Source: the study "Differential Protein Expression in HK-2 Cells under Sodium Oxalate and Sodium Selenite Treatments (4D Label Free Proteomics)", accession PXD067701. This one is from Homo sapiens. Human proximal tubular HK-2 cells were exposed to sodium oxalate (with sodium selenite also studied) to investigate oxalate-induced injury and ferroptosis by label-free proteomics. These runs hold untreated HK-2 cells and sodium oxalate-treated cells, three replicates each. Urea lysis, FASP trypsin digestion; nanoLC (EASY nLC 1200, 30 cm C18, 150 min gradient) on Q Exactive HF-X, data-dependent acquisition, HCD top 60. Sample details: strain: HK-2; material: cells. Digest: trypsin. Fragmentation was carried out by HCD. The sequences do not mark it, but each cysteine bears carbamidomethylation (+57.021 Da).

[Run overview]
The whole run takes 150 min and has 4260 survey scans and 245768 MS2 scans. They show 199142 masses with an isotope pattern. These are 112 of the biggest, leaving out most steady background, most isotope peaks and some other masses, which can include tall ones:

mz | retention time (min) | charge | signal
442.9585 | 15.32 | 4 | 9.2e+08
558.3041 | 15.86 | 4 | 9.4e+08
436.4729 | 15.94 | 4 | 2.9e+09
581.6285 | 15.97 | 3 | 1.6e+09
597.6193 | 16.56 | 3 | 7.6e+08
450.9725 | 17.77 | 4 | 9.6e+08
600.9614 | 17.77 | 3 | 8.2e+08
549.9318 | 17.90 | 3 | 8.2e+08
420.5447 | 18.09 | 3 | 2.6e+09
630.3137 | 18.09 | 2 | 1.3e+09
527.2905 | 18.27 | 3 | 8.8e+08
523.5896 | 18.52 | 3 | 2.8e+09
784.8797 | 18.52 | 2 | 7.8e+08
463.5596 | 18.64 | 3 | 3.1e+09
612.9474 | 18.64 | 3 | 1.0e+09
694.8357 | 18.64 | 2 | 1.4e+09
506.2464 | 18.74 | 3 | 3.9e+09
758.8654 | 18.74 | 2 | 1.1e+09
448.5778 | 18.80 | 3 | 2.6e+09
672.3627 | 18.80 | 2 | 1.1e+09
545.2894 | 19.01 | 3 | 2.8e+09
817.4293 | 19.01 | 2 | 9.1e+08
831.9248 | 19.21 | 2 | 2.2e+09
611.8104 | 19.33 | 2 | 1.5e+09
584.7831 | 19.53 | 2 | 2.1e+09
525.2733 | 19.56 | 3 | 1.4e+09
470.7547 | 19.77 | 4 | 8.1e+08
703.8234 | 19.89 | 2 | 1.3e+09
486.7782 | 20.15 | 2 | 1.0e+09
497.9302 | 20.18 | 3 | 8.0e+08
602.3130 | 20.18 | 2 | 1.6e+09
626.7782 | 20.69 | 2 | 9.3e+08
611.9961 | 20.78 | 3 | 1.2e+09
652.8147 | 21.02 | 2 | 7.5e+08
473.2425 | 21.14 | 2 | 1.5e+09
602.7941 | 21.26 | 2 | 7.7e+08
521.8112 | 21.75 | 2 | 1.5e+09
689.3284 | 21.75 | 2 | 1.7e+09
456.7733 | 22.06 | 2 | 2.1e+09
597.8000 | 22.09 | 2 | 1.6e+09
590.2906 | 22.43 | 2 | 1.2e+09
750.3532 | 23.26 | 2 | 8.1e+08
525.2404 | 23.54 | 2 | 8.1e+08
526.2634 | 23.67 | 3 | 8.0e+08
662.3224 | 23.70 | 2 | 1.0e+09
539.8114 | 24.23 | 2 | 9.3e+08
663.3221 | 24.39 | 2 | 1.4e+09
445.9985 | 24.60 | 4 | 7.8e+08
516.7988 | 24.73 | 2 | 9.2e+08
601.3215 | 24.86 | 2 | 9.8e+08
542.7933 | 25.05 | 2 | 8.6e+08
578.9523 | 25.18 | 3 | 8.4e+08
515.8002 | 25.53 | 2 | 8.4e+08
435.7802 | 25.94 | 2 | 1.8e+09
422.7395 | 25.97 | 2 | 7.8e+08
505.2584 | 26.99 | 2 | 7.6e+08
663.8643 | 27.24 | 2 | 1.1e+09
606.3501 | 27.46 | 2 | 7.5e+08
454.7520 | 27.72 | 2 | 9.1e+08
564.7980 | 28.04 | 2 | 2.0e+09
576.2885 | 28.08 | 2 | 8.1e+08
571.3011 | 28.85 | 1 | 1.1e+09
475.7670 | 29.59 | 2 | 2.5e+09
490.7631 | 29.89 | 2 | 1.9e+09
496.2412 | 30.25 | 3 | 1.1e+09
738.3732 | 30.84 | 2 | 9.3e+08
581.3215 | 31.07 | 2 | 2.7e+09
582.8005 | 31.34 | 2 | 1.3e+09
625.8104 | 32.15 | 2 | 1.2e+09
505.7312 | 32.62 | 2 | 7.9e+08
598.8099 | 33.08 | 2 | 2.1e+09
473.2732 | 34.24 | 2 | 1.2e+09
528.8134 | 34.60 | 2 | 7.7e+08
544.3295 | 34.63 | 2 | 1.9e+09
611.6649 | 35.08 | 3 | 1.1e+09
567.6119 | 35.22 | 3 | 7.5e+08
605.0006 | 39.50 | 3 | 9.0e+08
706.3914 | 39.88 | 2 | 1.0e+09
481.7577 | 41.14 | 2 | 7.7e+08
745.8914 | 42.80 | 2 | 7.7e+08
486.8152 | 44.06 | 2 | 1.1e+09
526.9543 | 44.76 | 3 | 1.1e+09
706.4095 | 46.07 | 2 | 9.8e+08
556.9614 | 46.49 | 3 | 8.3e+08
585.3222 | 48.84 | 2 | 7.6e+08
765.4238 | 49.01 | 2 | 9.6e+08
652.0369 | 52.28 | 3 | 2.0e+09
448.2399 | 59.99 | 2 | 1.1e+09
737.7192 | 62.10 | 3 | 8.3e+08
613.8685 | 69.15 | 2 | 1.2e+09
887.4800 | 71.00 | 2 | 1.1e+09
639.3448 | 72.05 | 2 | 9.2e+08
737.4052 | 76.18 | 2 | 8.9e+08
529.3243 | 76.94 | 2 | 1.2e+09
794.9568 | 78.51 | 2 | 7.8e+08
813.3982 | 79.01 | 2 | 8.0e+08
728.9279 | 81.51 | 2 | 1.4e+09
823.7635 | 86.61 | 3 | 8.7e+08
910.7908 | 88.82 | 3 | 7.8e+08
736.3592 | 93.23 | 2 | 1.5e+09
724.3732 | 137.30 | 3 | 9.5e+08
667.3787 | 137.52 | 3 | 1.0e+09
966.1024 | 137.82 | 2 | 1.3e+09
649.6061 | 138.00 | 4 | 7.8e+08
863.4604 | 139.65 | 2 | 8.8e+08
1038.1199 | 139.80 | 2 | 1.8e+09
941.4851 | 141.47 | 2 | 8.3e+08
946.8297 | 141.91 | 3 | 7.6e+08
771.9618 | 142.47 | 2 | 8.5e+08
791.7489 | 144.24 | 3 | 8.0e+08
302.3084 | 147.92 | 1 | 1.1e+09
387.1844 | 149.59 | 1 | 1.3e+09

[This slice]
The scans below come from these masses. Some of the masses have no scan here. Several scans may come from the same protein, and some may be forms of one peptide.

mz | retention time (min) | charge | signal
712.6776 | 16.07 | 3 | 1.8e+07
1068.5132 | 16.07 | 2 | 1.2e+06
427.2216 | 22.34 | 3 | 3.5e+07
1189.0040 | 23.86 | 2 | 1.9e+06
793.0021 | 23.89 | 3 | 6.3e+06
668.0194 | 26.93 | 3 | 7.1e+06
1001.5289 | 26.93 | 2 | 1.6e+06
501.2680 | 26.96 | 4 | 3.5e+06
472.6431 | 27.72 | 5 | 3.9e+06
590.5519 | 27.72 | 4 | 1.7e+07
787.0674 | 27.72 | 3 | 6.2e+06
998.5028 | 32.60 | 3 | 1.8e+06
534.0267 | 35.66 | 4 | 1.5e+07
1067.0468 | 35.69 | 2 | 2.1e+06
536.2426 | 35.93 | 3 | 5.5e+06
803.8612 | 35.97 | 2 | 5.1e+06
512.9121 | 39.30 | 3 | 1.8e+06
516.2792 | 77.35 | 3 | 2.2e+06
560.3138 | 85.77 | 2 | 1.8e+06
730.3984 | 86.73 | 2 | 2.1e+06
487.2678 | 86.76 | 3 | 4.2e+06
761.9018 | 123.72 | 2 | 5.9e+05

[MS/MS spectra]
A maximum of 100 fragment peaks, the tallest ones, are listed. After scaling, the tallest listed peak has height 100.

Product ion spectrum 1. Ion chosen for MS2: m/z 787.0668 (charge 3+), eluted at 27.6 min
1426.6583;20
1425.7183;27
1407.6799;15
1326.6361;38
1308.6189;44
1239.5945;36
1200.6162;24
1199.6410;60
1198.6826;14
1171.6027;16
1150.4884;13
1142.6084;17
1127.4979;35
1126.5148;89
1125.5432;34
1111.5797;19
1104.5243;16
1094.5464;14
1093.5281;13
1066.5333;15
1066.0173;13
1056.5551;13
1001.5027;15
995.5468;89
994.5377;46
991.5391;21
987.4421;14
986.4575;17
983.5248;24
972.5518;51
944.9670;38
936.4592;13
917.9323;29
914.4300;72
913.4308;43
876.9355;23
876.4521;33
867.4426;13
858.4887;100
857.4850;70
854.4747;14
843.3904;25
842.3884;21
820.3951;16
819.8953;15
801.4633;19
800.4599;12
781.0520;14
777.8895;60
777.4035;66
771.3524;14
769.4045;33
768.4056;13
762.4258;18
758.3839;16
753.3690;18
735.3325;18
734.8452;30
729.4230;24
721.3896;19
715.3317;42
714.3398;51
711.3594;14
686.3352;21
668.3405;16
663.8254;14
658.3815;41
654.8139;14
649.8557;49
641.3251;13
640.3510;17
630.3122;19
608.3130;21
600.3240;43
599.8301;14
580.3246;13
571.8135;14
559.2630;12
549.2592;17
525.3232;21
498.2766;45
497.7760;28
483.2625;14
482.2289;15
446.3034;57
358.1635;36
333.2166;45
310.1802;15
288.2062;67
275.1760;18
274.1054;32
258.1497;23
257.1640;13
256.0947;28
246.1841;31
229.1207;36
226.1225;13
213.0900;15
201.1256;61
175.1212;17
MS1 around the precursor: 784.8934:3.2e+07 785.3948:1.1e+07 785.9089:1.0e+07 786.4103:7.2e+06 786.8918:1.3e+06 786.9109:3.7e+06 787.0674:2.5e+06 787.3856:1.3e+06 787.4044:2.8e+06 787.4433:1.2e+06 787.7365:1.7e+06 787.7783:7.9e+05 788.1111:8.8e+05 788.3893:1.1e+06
Peptide call: DIELHLESSSHQETLDHIQK
Certainty: very high
Other candidates: none in contention
Protein: DBIRD complex subunit ZNF326 (ZNF326, Q5BKZ1)
Ion assignments: 201.1256: a2, 944.9670: y16 2+, 229.1207: b2, 358.1635: b3, 876.4521: y15 2+, 917.9323: b16 2+, 983.5248: y8, 258.1497: y2-NH3, 525.3232: y4, 608.3130: b5, 721.3896: b6, 1111.5797: y9, 275.1760: y2, 986.4575: b17 2+, 640.3510: y5, 820.3951: y14 2+ iso1, 668.3405: y11 2+, 819.8953: y14 2+, 1001.5027: y17 2+, 854.4747: y7, 1094.5464: y9-NH3, 483.2625: y8-H2O 2+, 781.0520: prec-H2O 3+, 1066.0173: y18 2+, 867.4426: y15-H2O 2+, 257.1640: y2-H2O, 1093.5281: b10-H2O, 936.4592: y16-NH3 2+
Another precursor seems to contribute: GSEVGFHGAAPDISVK, charge 2, m/z 785.91; its peaks: 246.1841: y2, 274.1054: b3, 333.2166: y3, 446.3034: y4, 658.3815: y6, 729.4230: y7, 771.3524: b8, 800.4599: y8, 842.3884: b9, 994.5377: y10

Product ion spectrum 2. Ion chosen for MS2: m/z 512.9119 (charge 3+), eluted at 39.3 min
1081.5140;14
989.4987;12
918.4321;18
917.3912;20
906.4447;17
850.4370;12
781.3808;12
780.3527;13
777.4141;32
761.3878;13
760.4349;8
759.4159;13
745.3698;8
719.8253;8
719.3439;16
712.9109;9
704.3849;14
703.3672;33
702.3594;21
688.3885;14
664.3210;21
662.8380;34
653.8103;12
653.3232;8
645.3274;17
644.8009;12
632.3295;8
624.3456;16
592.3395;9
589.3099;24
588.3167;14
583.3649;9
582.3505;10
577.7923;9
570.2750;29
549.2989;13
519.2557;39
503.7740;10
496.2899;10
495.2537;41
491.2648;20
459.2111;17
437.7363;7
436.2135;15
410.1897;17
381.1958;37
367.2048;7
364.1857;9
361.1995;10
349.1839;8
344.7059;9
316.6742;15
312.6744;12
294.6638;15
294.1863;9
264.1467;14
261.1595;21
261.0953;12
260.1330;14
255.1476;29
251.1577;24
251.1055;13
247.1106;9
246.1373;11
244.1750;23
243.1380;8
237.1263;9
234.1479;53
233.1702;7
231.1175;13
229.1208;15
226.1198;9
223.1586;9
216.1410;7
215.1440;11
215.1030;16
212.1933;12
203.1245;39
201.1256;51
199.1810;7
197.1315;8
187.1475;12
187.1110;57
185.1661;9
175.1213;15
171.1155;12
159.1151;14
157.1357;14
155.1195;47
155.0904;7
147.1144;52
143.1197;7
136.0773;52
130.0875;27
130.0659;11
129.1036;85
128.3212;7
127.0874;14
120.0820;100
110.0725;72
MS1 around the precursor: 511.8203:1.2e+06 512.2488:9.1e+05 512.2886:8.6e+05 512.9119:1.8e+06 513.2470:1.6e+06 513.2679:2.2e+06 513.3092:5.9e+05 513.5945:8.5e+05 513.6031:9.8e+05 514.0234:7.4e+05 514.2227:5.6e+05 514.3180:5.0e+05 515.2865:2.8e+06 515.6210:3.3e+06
Peptide call: VMEFLHECMVNK
Certainty: low
Other candidates: none in contention
Protein: DBIRD complex subunit ZNF326 (ZNF326, Q5BKZ1), if the peptide is right
Ion assignments: 120.0820: immonium F, 129.1036: y1-H2O, 110.0725: immonium H, 147.1144: y1, 203.1245: a2, 130.0875: y1-NH3, 261.1595: y2, 917.3912: y7, 491.2648: y4, 459.2111: y7 2+, 231.1175: b2, 780.3527: y6, 644.8009: y10-H2O 2+, 653.8103: y10 2+, 246.1373: y4 2+

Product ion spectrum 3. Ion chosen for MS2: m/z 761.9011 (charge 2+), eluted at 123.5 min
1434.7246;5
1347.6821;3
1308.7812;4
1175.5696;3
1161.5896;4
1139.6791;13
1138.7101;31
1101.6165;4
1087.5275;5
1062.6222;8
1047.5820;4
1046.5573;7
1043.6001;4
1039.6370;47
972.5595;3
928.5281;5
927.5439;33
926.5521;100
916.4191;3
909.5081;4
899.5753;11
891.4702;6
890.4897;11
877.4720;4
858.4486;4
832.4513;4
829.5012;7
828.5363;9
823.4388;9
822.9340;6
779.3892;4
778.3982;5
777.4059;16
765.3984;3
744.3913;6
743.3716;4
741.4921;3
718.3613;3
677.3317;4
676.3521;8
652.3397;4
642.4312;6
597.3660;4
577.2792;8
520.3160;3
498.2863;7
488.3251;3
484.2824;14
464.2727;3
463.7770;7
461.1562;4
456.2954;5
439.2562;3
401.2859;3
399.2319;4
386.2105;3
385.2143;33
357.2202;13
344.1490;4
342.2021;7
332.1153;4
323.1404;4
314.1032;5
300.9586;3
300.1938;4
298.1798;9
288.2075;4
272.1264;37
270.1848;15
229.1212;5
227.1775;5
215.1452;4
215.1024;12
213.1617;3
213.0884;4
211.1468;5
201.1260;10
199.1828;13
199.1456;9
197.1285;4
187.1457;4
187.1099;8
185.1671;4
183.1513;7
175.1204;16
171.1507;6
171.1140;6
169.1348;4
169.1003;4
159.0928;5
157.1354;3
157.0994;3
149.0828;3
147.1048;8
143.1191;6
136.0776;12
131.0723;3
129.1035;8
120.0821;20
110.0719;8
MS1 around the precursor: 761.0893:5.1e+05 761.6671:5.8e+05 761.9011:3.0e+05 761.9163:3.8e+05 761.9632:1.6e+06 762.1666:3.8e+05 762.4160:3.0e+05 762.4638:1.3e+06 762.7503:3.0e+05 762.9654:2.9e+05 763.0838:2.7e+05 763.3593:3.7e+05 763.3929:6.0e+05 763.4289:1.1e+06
Peptide call: DSEEYASVLQLLR
Certainty: high
Other candidates: none in contention
Protein: Origin recognition complex subunit 3 (ORC3, Q9UBD5)
Ion assignments: 175.1204: y1, 136.0776: immonium Y, 899.5753: y8, 828.5363: y7, 1062.6222: y9, 642.4312: y5, 314.1032: b3-H2O, 288.2075: y2, 652.3397: y11-NH3 2+, 461.1562: b4, 332.1153: b3, 401.2859: y3, 741.4921: y6

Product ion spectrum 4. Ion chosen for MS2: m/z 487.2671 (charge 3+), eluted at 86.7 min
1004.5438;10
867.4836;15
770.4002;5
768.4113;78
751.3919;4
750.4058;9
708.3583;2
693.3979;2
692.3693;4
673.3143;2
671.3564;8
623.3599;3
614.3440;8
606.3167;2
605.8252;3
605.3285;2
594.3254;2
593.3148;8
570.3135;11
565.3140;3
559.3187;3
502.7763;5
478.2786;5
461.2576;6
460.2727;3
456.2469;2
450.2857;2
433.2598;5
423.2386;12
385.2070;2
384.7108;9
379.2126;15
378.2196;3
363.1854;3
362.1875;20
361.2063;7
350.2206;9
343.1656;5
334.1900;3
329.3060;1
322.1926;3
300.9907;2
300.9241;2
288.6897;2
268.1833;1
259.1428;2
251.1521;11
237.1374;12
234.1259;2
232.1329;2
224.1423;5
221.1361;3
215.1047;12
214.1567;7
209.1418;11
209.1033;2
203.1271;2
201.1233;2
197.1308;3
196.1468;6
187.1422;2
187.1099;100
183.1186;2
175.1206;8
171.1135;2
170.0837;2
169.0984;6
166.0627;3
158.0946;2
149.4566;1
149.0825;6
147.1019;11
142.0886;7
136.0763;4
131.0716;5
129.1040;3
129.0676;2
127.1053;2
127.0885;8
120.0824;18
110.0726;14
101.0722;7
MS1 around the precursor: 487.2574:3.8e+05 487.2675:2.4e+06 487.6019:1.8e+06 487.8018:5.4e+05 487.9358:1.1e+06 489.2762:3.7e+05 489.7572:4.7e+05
Peptide call: DVQIHVPTFTFR
Certainty: very high
Other candidates: none in contention
Protein: Interferon-inducible double-stranded RNA-dependent protein kinase activator A (PRKRA, O75569)
Ion assignments: 187.1099: a2, 768.4113: y6, 120.0824: immonium F, 379.2126: int QIH, 867.4836: y7, 110.0726: immonium H, 215.1047: b2, 237.1374: int HV, 423.2386: y3, 570.3135: y4, 251.1521: int IH, 209.1418: int HV-CO, 1004.5438: y8, 750.4058: y6-H2O, 384.7108: y6 2+, 350.2206: int IHV, 671.3564: y5, 175.1206: y1, 593.3148: b5, 614.3440: y10-H2O 2+, 101.0722: immonium Q, 343.1656: b3, 502.7763: y8 2+, 692.3693: b6, 751.3919: y6-NH3, 565.3140: a5, 322.1926: y2, 559.3187: y9 2+, 197.1308: int VP, 334.1900: int HVP, 623.3599: y10 2+, 456.2469: b4, 158.0946: y1-NH3

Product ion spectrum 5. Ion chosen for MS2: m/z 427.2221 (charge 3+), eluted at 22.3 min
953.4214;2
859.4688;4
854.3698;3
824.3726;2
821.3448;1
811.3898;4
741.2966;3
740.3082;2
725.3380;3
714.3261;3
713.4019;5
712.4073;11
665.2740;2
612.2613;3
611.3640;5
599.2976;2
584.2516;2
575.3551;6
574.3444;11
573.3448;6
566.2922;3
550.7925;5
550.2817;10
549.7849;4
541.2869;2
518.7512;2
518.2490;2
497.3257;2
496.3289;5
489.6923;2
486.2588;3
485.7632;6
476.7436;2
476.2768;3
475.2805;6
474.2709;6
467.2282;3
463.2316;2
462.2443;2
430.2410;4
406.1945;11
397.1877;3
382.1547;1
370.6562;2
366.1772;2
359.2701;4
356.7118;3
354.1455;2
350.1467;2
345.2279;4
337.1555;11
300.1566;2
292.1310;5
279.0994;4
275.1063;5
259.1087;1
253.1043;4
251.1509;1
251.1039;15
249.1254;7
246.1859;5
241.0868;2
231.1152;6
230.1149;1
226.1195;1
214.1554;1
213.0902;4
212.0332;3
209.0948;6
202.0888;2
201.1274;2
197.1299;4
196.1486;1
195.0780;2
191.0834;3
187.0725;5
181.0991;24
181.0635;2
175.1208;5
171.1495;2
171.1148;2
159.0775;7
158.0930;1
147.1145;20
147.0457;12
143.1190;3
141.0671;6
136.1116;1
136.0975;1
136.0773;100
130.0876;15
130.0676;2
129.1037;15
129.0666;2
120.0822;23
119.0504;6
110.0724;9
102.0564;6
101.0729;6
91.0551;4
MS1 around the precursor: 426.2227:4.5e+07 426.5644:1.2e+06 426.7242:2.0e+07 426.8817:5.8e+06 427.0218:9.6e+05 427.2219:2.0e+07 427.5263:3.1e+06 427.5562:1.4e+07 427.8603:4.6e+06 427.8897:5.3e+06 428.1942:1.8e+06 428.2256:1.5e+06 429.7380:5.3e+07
Peptide call: YQEFTDHLVK
Certainty: very high
Other candidates: none in contention
Protein: Small ribosomal subunit protein uS5 (RPS2, P15880)
Ion assignments: 136.0773: immonium Y, 120.0822: immonium F, 147.1145: y1, 129.1037: y1-H2O, 130.0876: y1-NH3, 712.4073: y6, 550.2817: y9-NH3 2+, 110.0724: immonium H, 485.7632: y8-H2O 2+, 101.0729: immonium Q, 102.0564: immonium E, 246.1859: y2, 611.3640: y5, 496.3289: y4, 292.1310: b2, 275.1063: b2-NH3, 359.2701: y3, 430.2410: y7 2+, 859.4688: y7, 549.7849: y9-H2O 2+, 467.2282: int TDHL, 356.7118: y6 2+, 354.1455: int TDH

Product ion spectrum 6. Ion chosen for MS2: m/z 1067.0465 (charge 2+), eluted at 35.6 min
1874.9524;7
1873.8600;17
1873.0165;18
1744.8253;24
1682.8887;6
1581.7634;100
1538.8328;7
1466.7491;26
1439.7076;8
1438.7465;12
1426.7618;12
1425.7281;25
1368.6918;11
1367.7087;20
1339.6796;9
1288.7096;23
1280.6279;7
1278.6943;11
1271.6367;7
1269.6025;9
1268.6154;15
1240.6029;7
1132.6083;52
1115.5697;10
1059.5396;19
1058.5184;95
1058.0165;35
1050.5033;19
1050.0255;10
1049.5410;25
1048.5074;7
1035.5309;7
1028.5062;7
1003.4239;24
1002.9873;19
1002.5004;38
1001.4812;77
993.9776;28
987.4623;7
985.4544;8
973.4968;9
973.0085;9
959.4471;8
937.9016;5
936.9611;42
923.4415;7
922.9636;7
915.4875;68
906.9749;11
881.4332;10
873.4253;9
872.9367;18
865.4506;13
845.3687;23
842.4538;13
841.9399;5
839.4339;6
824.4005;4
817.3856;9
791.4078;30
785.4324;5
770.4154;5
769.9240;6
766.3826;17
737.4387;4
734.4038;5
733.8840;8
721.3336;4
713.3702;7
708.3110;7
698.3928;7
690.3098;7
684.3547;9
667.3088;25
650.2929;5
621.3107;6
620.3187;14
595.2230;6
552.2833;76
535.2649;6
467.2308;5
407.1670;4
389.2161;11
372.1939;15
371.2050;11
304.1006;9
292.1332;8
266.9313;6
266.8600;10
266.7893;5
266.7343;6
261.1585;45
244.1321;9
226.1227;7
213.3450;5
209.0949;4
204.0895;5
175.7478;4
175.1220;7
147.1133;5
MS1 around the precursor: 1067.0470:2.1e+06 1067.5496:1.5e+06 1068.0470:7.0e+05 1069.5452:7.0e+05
Peptide call: MGDFGSIHRPGIVVDYQNK
Certainty: very high
Other candidates: none in contention
Protein: DBIRD complex subunit ZNF326 (ZNF326, Q5BKZ1)
Ion assignments: 1581.7634: b15, 1058.5184: prec-NH3 2+, 1001.4812: b9, 552.2833: y4, 915.4875: y16 2+, 1132.6083: y10, 261.1585: y2, 936.9611: b17 2+, 1058.0165: prec-H2O 2+, 791.4078: b15 2+, 993.9776: b18 2+, 1466.7491: b14, 667.3088: y5, 1744.8253: b16, 845.3687: b8, 1288.7096: y11, 1367.7087: b13, 872.9367: b16 2+, 766.3826: y6, 1268.6154: b12, 372.1939: y3-NH3, 865.4506: y7, 371.2050: y3-H2O, 906.9749: y16-NH3 2+, 389.2161: y3, 1115.5697: y10-NH3, 244.1321: y2-NH3, 304.1006: b3, 684.3547: b13 2+, 973.0085: y17 2+, 985.4544: b18-NH3 2+, 292.1332: int YQ, 733.8840: b14 2+, 1035.5309: y9, 1538.8328: y13, 713.3702: y12 2+, 690.3098: b7-H2O, 708.3110: b7, 1682.8887: y15, 769.9240: y13 2+, 535.2649: y4-NH3, 595.2230: b6, 650.2929: y5-NH3, 147.1133: y1, 841.9399: y15 2+

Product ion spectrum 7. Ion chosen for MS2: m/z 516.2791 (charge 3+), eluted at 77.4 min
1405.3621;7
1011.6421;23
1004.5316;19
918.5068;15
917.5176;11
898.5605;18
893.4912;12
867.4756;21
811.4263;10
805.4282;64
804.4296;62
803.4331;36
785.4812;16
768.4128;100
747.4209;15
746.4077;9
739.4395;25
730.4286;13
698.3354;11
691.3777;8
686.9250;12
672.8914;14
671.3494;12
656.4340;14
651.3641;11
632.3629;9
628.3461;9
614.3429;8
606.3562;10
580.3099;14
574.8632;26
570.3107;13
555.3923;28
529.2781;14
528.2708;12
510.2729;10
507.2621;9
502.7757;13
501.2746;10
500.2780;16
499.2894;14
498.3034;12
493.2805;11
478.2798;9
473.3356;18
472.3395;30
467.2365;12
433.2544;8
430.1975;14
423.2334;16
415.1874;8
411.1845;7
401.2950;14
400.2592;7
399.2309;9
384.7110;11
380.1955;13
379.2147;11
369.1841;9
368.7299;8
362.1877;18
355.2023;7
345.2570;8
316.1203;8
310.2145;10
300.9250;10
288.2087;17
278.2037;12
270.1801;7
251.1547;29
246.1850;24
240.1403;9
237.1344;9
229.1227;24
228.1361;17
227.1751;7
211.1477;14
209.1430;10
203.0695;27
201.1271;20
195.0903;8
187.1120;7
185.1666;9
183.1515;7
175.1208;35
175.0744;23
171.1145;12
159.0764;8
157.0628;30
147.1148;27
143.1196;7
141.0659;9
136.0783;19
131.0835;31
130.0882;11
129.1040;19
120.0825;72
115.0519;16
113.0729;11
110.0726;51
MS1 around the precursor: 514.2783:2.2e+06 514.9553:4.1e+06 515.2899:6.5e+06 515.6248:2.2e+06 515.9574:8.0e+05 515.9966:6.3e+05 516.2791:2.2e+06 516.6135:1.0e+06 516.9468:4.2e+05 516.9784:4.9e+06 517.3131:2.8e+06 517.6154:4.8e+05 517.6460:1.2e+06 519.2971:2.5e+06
Compared with scan 4, the neutral mass is about 87.04 Da heavier. The peaks in common include that scan's y3, y4, y5, y6, y6 2+, y7, y8 and y8 2+. Moved by the same mass: scan 4's b3 to 430.1975 (b4 here).
Peptide call: SDVQIHVPTFTFR
Certainty: very high
Other candidates: none in contention
Protein: Interferon-inducible double-stranded RNA-dependent protein kinase activator A (PRKRA, O75569)
Ion assignments: 768.4128: y6, 120.0825: immonium F, 110.0726: immonium H, 175.1208: y1, 203.0695: b2, 175.0744: a2, 867.4756: y7, 1004.5316: y8, 423.2334: y3, 672.8914: y11 2+, 430.1975: b4, 570.3107: y4, 502.7757: y8 2+, 671.3494: y5, 379.2147: int QIH, 384.7110: y6 2+, 510.2729: prec-H2O 3+, 478.2798: int VQIH, 614.3429: y10-H2O 2+

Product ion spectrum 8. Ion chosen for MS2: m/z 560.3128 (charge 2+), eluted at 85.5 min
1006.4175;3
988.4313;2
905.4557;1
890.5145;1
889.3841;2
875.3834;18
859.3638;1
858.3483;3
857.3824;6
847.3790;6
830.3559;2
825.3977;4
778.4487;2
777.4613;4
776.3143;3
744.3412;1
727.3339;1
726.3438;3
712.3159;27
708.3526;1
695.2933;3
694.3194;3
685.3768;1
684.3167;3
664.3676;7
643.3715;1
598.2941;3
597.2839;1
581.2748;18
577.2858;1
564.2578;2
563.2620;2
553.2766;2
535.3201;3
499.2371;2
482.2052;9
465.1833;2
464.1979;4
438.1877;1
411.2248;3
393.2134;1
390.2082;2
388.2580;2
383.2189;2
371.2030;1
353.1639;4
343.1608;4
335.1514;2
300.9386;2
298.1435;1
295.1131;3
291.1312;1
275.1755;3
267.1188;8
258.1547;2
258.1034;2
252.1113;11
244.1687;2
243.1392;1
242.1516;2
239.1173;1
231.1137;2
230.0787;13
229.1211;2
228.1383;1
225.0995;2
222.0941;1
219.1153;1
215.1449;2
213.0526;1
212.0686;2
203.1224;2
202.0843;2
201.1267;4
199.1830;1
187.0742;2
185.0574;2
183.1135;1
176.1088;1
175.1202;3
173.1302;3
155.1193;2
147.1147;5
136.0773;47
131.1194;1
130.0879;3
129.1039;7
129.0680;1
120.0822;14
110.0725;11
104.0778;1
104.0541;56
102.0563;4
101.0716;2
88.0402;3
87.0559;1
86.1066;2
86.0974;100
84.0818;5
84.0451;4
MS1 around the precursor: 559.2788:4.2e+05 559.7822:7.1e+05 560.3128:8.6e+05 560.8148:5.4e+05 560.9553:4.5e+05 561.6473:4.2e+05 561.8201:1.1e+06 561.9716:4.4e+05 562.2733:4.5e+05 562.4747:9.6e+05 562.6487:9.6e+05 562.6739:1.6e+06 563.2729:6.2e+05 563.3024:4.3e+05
Peptide call: DNLIEFLQK
Certainty: high
Other candidates: none in contention
Protein: Origin recognition complex subunit 3 (ORC3, Q9UBD5)
Ion assignments: 86.0974: immonium L/I, 120.0822: immonium F, 230.0787: b2, 664.3676: y5, 129.1039: y1-H2O, 84.0818: immonium K-NH3, 147.1147: y1, 777.4613: y6, 343.1608: b3, 84.0451: immonium E-H2O, 102.0563: immonium E, 130.0879: y1-NH3, 88.0402: a1, 535.3201: y4, 275.1755: y2, 101.0716: immonium Q, 202.0843: a2, 388.2580: y3, 212.0686: b2-H2O, 390.2082: int IEF, 87.0559: immonium N, 213.0526: b2-NH3

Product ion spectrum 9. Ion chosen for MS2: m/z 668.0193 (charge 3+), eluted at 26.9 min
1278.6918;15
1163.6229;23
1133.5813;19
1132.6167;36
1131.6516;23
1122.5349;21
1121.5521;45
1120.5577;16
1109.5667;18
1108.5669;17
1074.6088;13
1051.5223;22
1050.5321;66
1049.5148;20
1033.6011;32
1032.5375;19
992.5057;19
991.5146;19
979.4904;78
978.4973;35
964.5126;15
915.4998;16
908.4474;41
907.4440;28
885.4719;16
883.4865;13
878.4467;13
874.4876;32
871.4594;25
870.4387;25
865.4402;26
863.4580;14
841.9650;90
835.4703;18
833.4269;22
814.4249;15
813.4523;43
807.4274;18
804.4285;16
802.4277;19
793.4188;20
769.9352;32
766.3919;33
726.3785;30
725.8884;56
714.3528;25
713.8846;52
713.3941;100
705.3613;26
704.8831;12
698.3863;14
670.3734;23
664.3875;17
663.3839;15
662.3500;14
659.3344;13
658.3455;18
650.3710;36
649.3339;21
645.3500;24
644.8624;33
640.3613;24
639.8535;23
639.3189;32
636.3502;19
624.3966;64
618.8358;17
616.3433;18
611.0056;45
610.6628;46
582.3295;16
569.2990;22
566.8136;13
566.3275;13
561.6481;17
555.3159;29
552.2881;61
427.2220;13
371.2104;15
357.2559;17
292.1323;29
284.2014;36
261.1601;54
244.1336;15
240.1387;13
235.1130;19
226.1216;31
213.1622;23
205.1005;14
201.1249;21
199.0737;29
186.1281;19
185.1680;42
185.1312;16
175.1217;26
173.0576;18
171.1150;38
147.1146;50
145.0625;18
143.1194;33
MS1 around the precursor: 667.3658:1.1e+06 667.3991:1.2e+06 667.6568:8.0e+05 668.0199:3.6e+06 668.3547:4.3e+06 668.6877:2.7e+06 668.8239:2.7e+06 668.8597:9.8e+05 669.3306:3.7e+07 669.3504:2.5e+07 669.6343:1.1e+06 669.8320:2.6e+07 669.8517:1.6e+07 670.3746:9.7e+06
Against scan 6, the neutral mass is about 131.04 Da lighter. The peaks in common include scan 6's y1, y2, y4, y6, y10, y13 2+ and y16 2+. Moved by the same mass, divided by the ion's charge: scan 6's b3 to 173.0576 (b2 here), b9 to 870.4387 (b8 here), b13 2+ to 618.8358 (b12 2+ here), b15 2+ to 725.8884 (b14 2+ here), b16 2+ to 807.4274 (b15 2+ here).
Peptide call: GDFGSIHRPGIVVDYQNK
Certainty: very high
Other candidates: none in contention
Protein: DBIRD complex subunit ZNF326 (ZNF326, Q5BKZ1)
Ion assignments: 713.3941: y12 2+, 841.9650: y15 2+, 552.2881: y4, 725.8884: b14 2+, 261.1601: y2, 147.1146: y1, 813.4523: y14 2+, 1132.6167: y10, 644.8624: y11 2+, 766.3919: y6, 769.9352: y13 2+, 292.1323: a3, 870.4387: b8, 871.4594: b16 2+, 569.2990: b11 2+, 636.3502: y11-NH3 2+, 173.0576: b2, 807.4274: b15 2+, 145.0625: a2, 618.8358: b12 2+, 561.6481: y15 3+, 1120.5577: b11-NH3, 915.4998: y16 2+, 244.1336: y2-NH3, 964.5126: y17-NH3 2+, 371.2104: y3-H2O, 662.3500: prec-NH3 3+, 566.8136: y10 2+, 704.8831: y12-NH3 2+

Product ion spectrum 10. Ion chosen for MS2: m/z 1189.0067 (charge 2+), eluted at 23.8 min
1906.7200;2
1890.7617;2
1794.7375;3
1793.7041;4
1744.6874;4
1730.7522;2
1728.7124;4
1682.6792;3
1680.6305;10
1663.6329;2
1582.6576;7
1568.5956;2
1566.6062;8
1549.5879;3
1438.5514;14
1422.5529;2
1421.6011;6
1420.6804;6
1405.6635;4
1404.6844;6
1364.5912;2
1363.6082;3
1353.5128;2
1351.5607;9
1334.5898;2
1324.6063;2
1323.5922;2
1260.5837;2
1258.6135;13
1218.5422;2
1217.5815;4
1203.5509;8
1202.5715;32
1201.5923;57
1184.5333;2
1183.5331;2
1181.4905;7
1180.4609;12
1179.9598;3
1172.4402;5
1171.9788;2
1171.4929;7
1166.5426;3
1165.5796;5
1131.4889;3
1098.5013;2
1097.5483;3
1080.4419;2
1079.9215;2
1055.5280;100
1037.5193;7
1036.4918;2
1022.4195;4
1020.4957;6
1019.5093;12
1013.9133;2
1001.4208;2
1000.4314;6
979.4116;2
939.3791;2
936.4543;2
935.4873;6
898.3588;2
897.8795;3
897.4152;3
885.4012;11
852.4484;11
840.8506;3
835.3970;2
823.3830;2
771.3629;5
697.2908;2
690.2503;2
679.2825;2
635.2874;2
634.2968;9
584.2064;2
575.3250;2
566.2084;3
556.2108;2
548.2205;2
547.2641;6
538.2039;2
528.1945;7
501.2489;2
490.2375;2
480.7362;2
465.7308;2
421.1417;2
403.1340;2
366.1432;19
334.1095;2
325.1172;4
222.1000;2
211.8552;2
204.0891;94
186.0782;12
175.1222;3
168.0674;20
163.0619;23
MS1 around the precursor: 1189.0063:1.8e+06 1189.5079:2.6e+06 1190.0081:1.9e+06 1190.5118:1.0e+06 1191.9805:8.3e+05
Peptide call: SMDSYLNQSYGMDNHSGGGGGSR
Certainty: high
Other candidates: none in contention
Protein: DBIRD complex subunit ZNF326 (ZNF326, Q5BKZ1)
Ion assignments: 1180.4609: prec-NH3 2+, 885.4012: y10, 634.2968: y8, 1351.5607: y14, 1171.4929: b10-H2O, 547.2641: y7, 1000.4314: y11, 1172.4402: b10-NH3, 771.3629: y9, 1022.4195: y20 2+, 1179.9598: prec-H2O 2+, 175.1222: y1, 840.8506: y17 2+, 1549.5879: y16-NH3, 1131.4889: y12, 584.2064: b5, 490.2375: y6, 697.2908: b6, 334.1095: b3, 1663.6329: y17-NH3, 939.3791: b8, 556.2108: a5, 1013.9133: y20-NH3 2+, 421.1417: b4, 403.1340: b4-H2O, 679.2825: b6-H2O

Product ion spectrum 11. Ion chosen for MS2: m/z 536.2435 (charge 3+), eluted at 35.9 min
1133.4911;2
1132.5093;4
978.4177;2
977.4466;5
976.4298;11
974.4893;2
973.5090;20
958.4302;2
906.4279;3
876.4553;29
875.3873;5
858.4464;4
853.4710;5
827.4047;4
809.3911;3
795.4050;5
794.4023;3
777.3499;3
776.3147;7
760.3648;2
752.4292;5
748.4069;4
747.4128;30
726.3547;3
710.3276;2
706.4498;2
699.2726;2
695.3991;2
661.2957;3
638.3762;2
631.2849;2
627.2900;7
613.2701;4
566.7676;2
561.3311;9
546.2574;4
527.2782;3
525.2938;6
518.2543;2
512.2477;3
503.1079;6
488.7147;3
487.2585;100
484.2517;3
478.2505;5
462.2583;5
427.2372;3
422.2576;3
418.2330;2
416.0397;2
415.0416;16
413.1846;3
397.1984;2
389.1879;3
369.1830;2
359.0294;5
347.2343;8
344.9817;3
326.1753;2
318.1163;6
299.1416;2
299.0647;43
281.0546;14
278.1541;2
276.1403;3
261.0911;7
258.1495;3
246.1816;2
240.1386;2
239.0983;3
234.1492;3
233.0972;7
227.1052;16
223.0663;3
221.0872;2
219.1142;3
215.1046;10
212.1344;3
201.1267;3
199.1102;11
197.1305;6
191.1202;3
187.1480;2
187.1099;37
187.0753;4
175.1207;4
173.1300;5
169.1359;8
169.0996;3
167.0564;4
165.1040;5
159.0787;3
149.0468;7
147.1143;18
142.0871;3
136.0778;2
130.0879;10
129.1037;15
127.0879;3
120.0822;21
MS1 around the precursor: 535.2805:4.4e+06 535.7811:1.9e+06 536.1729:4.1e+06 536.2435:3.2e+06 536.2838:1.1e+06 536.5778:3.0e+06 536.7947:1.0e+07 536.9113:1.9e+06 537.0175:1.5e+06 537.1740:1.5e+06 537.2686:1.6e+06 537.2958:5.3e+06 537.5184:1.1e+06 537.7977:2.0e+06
Peptide call: DVMEGVTVDDHMMK
Certainty: very high
Other candidates: none in contention
Protein: DBIRD complex subunit ZNF326 (ZNF326, Q5BKZ1)
Ion assignments: 187.1099: a2, 147.1143: y1, 129.1037: y1-H2O, 976.4298: y8, 215.1046: b2, 130.0879: y1-NH3, 776.3147: y6, 875.3873: y7, 1132.5093: y10, 546.2574: y4, 613.2701: b6-H2O, 661.2957: y5, 488.7147: y8 2+, 566.7676: y10 2+, 958.4302: y8-H2O, 631.2849: b6, 278.1541: y2
Another precursor seems to contribute: VPEWVDTVK, charge 2, m/z 536.79; its peaks: 197.1305: b2, 246.1816: y2, 326.1753: b3, 347.2343: y3, 462.2583: y4, 561.3311: y5, 726.3547: b6, 747.4128: y6, 827.4047: b7, 876.4553: y7, 973.5090: y8

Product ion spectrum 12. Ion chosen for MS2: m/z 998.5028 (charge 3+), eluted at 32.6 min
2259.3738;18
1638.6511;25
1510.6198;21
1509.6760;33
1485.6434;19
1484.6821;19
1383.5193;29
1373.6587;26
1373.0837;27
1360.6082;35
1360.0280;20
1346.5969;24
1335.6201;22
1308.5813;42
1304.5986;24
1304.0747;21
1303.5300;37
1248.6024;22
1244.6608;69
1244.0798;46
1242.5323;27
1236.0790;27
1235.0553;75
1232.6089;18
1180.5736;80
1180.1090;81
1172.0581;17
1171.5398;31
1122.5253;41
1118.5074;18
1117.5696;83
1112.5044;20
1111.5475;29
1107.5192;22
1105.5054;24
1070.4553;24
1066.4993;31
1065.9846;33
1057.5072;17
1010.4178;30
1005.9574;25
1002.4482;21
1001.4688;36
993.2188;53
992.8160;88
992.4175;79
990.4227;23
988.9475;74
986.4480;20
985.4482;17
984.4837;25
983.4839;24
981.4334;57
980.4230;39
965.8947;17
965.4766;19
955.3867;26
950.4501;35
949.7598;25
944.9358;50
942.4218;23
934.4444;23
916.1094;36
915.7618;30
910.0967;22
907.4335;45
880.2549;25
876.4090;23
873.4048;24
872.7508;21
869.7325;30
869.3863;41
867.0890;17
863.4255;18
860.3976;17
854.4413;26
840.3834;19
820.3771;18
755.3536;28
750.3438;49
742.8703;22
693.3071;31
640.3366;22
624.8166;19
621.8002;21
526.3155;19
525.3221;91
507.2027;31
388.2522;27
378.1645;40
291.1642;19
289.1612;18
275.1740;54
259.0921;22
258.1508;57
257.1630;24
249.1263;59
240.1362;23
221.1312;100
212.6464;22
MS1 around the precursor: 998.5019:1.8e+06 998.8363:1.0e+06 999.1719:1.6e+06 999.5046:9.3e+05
Against scan 1, the neutral mass is about 634.31 Da heavier. Shared peaks include that scan's y2, y4 and y5. Shifted by that mass: that scan's b2 to 863.4255 (b7 here).
Peptide call: TFEEKDIELHLESSSHQETLDHIQK
Certainty: very high
Other candidates: none in contention
Protein: DBIRD complex subunit ZNF326 (ZNF326, Q5BKZ1)
Ion assignments: 221.1312: a2, 525.3221: y4, 992.8160: prec-NH3 3+, 1235.0553: b21 2+, 249.1263: b2, 275.1740: y2, 750.3438: b6, 378.1645: b3, 507.2027: b4, 1171.5398: y20-NH3 2+, 1111.5475: y9, 755.3536: y13 2+, 388.2522: y3, 1005.9574: b17 2+, 873.4048: b15 2+, 742.8703: b12 2+, 1248.6024: y10, 640.3366: y5, 621.8002: b10 2+, 1112.5044: b19-NH3 2+, 624.8166: y10 2+, 863.4255: b7, 1057.5072: y18-NH3 2+

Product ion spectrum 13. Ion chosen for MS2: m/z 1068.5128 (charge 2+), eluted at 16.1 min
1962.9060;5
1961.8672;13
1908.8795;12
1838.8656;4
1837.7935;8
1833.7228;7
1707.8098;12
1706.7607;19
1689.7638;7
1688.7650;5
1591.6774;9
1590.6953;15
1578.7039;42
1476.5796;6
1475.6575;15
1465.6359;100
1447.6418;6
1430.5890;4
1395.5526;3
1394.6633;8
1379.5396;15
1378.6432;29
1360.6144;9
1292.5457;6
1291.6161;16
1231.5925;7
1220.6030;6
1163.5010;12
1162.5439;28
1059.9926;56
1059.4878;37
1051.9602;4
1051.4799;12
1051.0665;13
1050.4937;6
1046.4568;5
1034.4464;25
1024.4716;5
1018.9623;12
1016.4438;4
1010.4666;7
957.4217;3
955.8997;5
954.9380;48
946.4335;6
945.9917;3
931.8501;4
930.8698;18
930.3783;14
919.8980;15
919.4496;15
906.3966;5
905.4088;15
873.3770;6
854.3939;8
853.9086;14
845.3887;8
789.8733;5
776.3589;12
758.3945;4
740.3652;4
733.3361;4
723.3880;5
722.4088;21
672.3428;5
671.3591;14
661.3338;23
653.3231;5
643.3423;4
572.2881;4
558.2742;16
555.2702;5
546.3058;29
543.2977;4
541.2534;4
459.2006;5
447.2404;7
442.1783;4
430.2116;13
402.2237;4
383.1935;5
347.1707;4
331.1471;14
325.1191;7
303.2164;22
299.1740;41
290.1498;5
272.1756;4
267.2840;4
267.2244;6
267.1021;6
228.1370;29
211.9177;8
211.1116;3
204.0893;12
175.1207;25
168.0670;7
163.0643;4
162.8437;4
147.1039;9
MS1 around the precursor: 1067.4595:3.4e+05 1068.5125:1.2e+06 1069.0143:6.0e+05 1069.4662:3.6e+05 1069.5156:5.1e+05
Peptide call: VQAMQISSEKEEDDNEKR
Certainty: very high
Other candidates: none in contention
Protein: Protein CDV3 homolog (CDV3, Q9UKY7)
Ion assignments: 1465.6359: y12, 1059.9926: prec-NH3 2+, 954.9380: y16 2+, 1578.7039: y13, 299.1740: b3, 1059.4878: prec-H2O 2+, 228.1370: b2, 1378.6432: y11, 546.3058: y4, 1162.5439: y9, 1034.4464: y8, 175.1207: y1, 661.3338: y5, 303.2164: y2, 1706.7607: y14, 558.2742: b5, 905.4088: y7, 1475.6575: b13, 1590.6953: b14, 671.3591: b6, 331.1471: int QAM, 853.9086: y14 2+, 430.2116: b4, 1961.8672: b17, 1908.8795: y16, 1018.9623: y17 2+, 776.3589: y6, 1360.6144: b12, 1837.7935: y15, 845.3887: y14-NH3 2+, 1231.5925: b11, 1010.4666: y17-NH3 2+, 1689.7638: y14-NH3, 1447.6418: y12-H2O, 946.4335: y16-NH3 2+, 1688.7650: y14-H2O, 789.8733: y13 2+, 758.3945: b7, 733.3361: y12 2+, 740.3652: b7-H2O, 1016.4438: y8-H2O, 541.2534: b5-NH3, 211.1116: b2-NH3, 957.4217: b9-NH3

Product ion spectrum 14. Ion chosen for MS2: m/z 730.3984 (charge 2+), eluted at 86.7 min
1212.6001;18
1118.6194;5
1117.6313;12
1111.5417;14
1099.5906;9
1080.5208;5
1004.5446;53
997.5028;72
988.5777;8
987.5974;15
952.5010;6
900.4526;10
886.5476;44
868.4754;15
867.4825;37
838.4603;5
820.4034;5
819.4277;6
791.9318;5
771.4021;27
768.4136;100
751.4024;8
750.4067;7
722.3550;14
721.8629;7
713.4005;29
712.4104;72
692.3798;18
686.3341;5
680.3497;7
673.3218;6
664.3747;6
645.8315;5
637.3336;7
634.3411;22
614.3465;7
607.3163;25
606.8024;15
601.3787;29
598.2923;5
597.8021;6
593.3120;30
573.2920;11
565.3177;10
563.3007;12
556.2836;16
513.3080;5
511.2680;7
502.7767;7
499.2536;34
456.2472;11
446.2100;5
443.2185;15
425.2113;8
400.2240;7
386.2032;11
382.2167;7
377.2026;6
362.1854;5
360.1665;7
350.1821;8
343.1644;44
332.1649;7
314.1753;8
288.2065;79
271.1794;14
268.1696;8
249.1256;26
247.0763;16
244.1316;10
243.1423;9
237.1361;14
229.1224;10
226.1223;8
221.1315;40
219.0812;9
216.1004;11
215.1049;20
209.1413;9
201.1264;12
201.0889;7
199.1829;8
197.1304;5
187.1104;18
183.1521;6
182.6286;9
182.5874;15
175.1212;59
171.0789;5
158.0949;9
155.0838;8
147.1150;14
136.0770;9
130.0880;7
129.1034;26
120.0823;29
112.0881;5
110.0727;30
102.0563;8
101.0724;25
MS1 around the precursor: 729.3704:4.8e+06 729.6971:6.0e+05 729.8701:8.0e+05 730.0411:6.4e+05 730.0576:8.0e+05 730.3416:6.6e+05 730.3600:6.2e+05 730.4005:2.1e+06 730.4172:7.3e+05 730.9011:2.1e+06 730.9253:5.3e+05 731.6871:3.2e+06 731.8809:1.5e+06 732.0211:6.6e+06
Same neutral mass as scan 4, at another charge and at about the same time. The peaks in common include that scan's b4, b5, b6, y1, y6, y7, y8 and y8 2+.
Peptide call: DVQIHVPTFTFR
Certainty: very high
Other candidates: none in contention
Protein: Interferon-inducible double-stranded RNA-dependent protein kinase activator A (PRKRA, O75569)
Ion assignments: 768.4136: y6, 175.1212: y1, 1004.5446: y8, 343.1644: b3, 867.4825: y7, 110.0727: immonium H, 593.3120: b5, 120.0823: immonium F, 101.0724: immonium Q, 634.3411: b11-H2O 2+, 215.1049: b2, 187.1104: a2, 692.3798: b6, 1117.6313: y9, 456.2472: b4, 565.3177: a5, 158.0949: y1-NH3, 750.4067: y6-H2O, 614.3465: y10-H2O 2+, 502.7767: y8 2+, 664.3747: y11-NH3 2+, 112.0881: immonium R-NH3

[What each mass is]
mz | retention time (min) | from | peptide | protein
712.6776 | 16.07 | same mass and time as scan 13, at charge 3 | VQAMQISSEKEEDDNEKR | CDV3
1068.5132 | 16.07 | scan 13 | VQAMQISSEKEEDDNEKR | CDV3
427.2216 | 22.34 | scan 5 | YQEFTDHLVK | RPS2
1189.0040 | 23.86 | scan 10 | SMDSYLNQSYGMDNHSGGGGGSR | ZNF326
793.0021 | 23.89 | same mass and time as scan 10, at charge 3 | SMDSYLNQSYGMDNHSGGGGGSR | ZNF326
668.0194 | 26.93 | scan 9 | GDFGSIHRPGIVVDYQNK | ZNF326
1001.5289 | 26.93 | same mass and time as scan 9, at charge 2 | GDFGSIHRPGIVVDYQNK | ZNF326
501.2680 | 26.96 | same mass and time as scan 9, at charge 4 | GDFGSIHRPGIVVDYQNK | ZNF326
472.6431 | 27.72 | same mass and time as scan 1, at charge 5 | DIELHLESSSHQETLDHIQK | ZNF326
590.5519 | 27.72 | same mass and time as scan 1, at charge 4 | DIELHLESSSHQETLDHIQK | ZNF326
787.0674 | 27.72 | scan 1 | DIELHLESSSHQETLDHIQK | ZNF326
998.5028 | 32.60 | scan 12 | TFEEKDIELHLESSSHQETLDHIQK | ZNF326
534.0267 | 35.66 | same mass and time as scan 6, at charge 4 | MGDFGSIHRPGIVVDYQNK | ZNF326
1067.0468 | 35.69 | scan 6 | MGDFGSIHRPGIVVDYQNK | ZNF326
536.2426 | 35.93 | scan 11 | DVMEGVTVDDHMMK | ZNF326
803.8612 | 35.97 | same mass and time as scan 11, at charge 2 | DVMEGVTVDDHMMK | ZNF326
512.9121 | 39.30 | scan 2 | VMEFLHECMVNK (uncertain) | ZNF326, if the peptide is right
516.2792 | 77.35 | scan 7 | SDVQIHVPTFTFR | PRKRA
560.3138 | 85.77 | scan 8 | DNLIEFLQK | ORC3
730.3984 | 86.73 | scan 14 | DVQIHVPTFTFR | PRKRA
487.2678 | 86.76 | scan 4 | DVQIHVPTFTFR | PRKRA
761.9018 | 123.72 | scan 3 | DSEEYASVLQLLR | ORC3

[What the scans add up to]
- Scans 1, 6, 9, 10, 11 and 12: 6 peptides of DBIRD complex subunit ZNF326 (ZNF326, Q5BKZ1). These scans cover residues 48-70, 207-225, 321-345 and 388-401 of its 582 residues. Scan 2 may belong here too.
- Scans 3 and 8: 2 peptides of Origin recognition complex subunit 3 (ORC3, Q9UBD5). These scans cover residues 71-79 and 449-461 of its 711 residues.
- Scans 4, 7 and 14: 2 peptides of Interferon-inducible double-stranded RNA-dependent protein kinase activator A (PRKRA, O75569). These scans cover residues 57-69 of its 313 residues.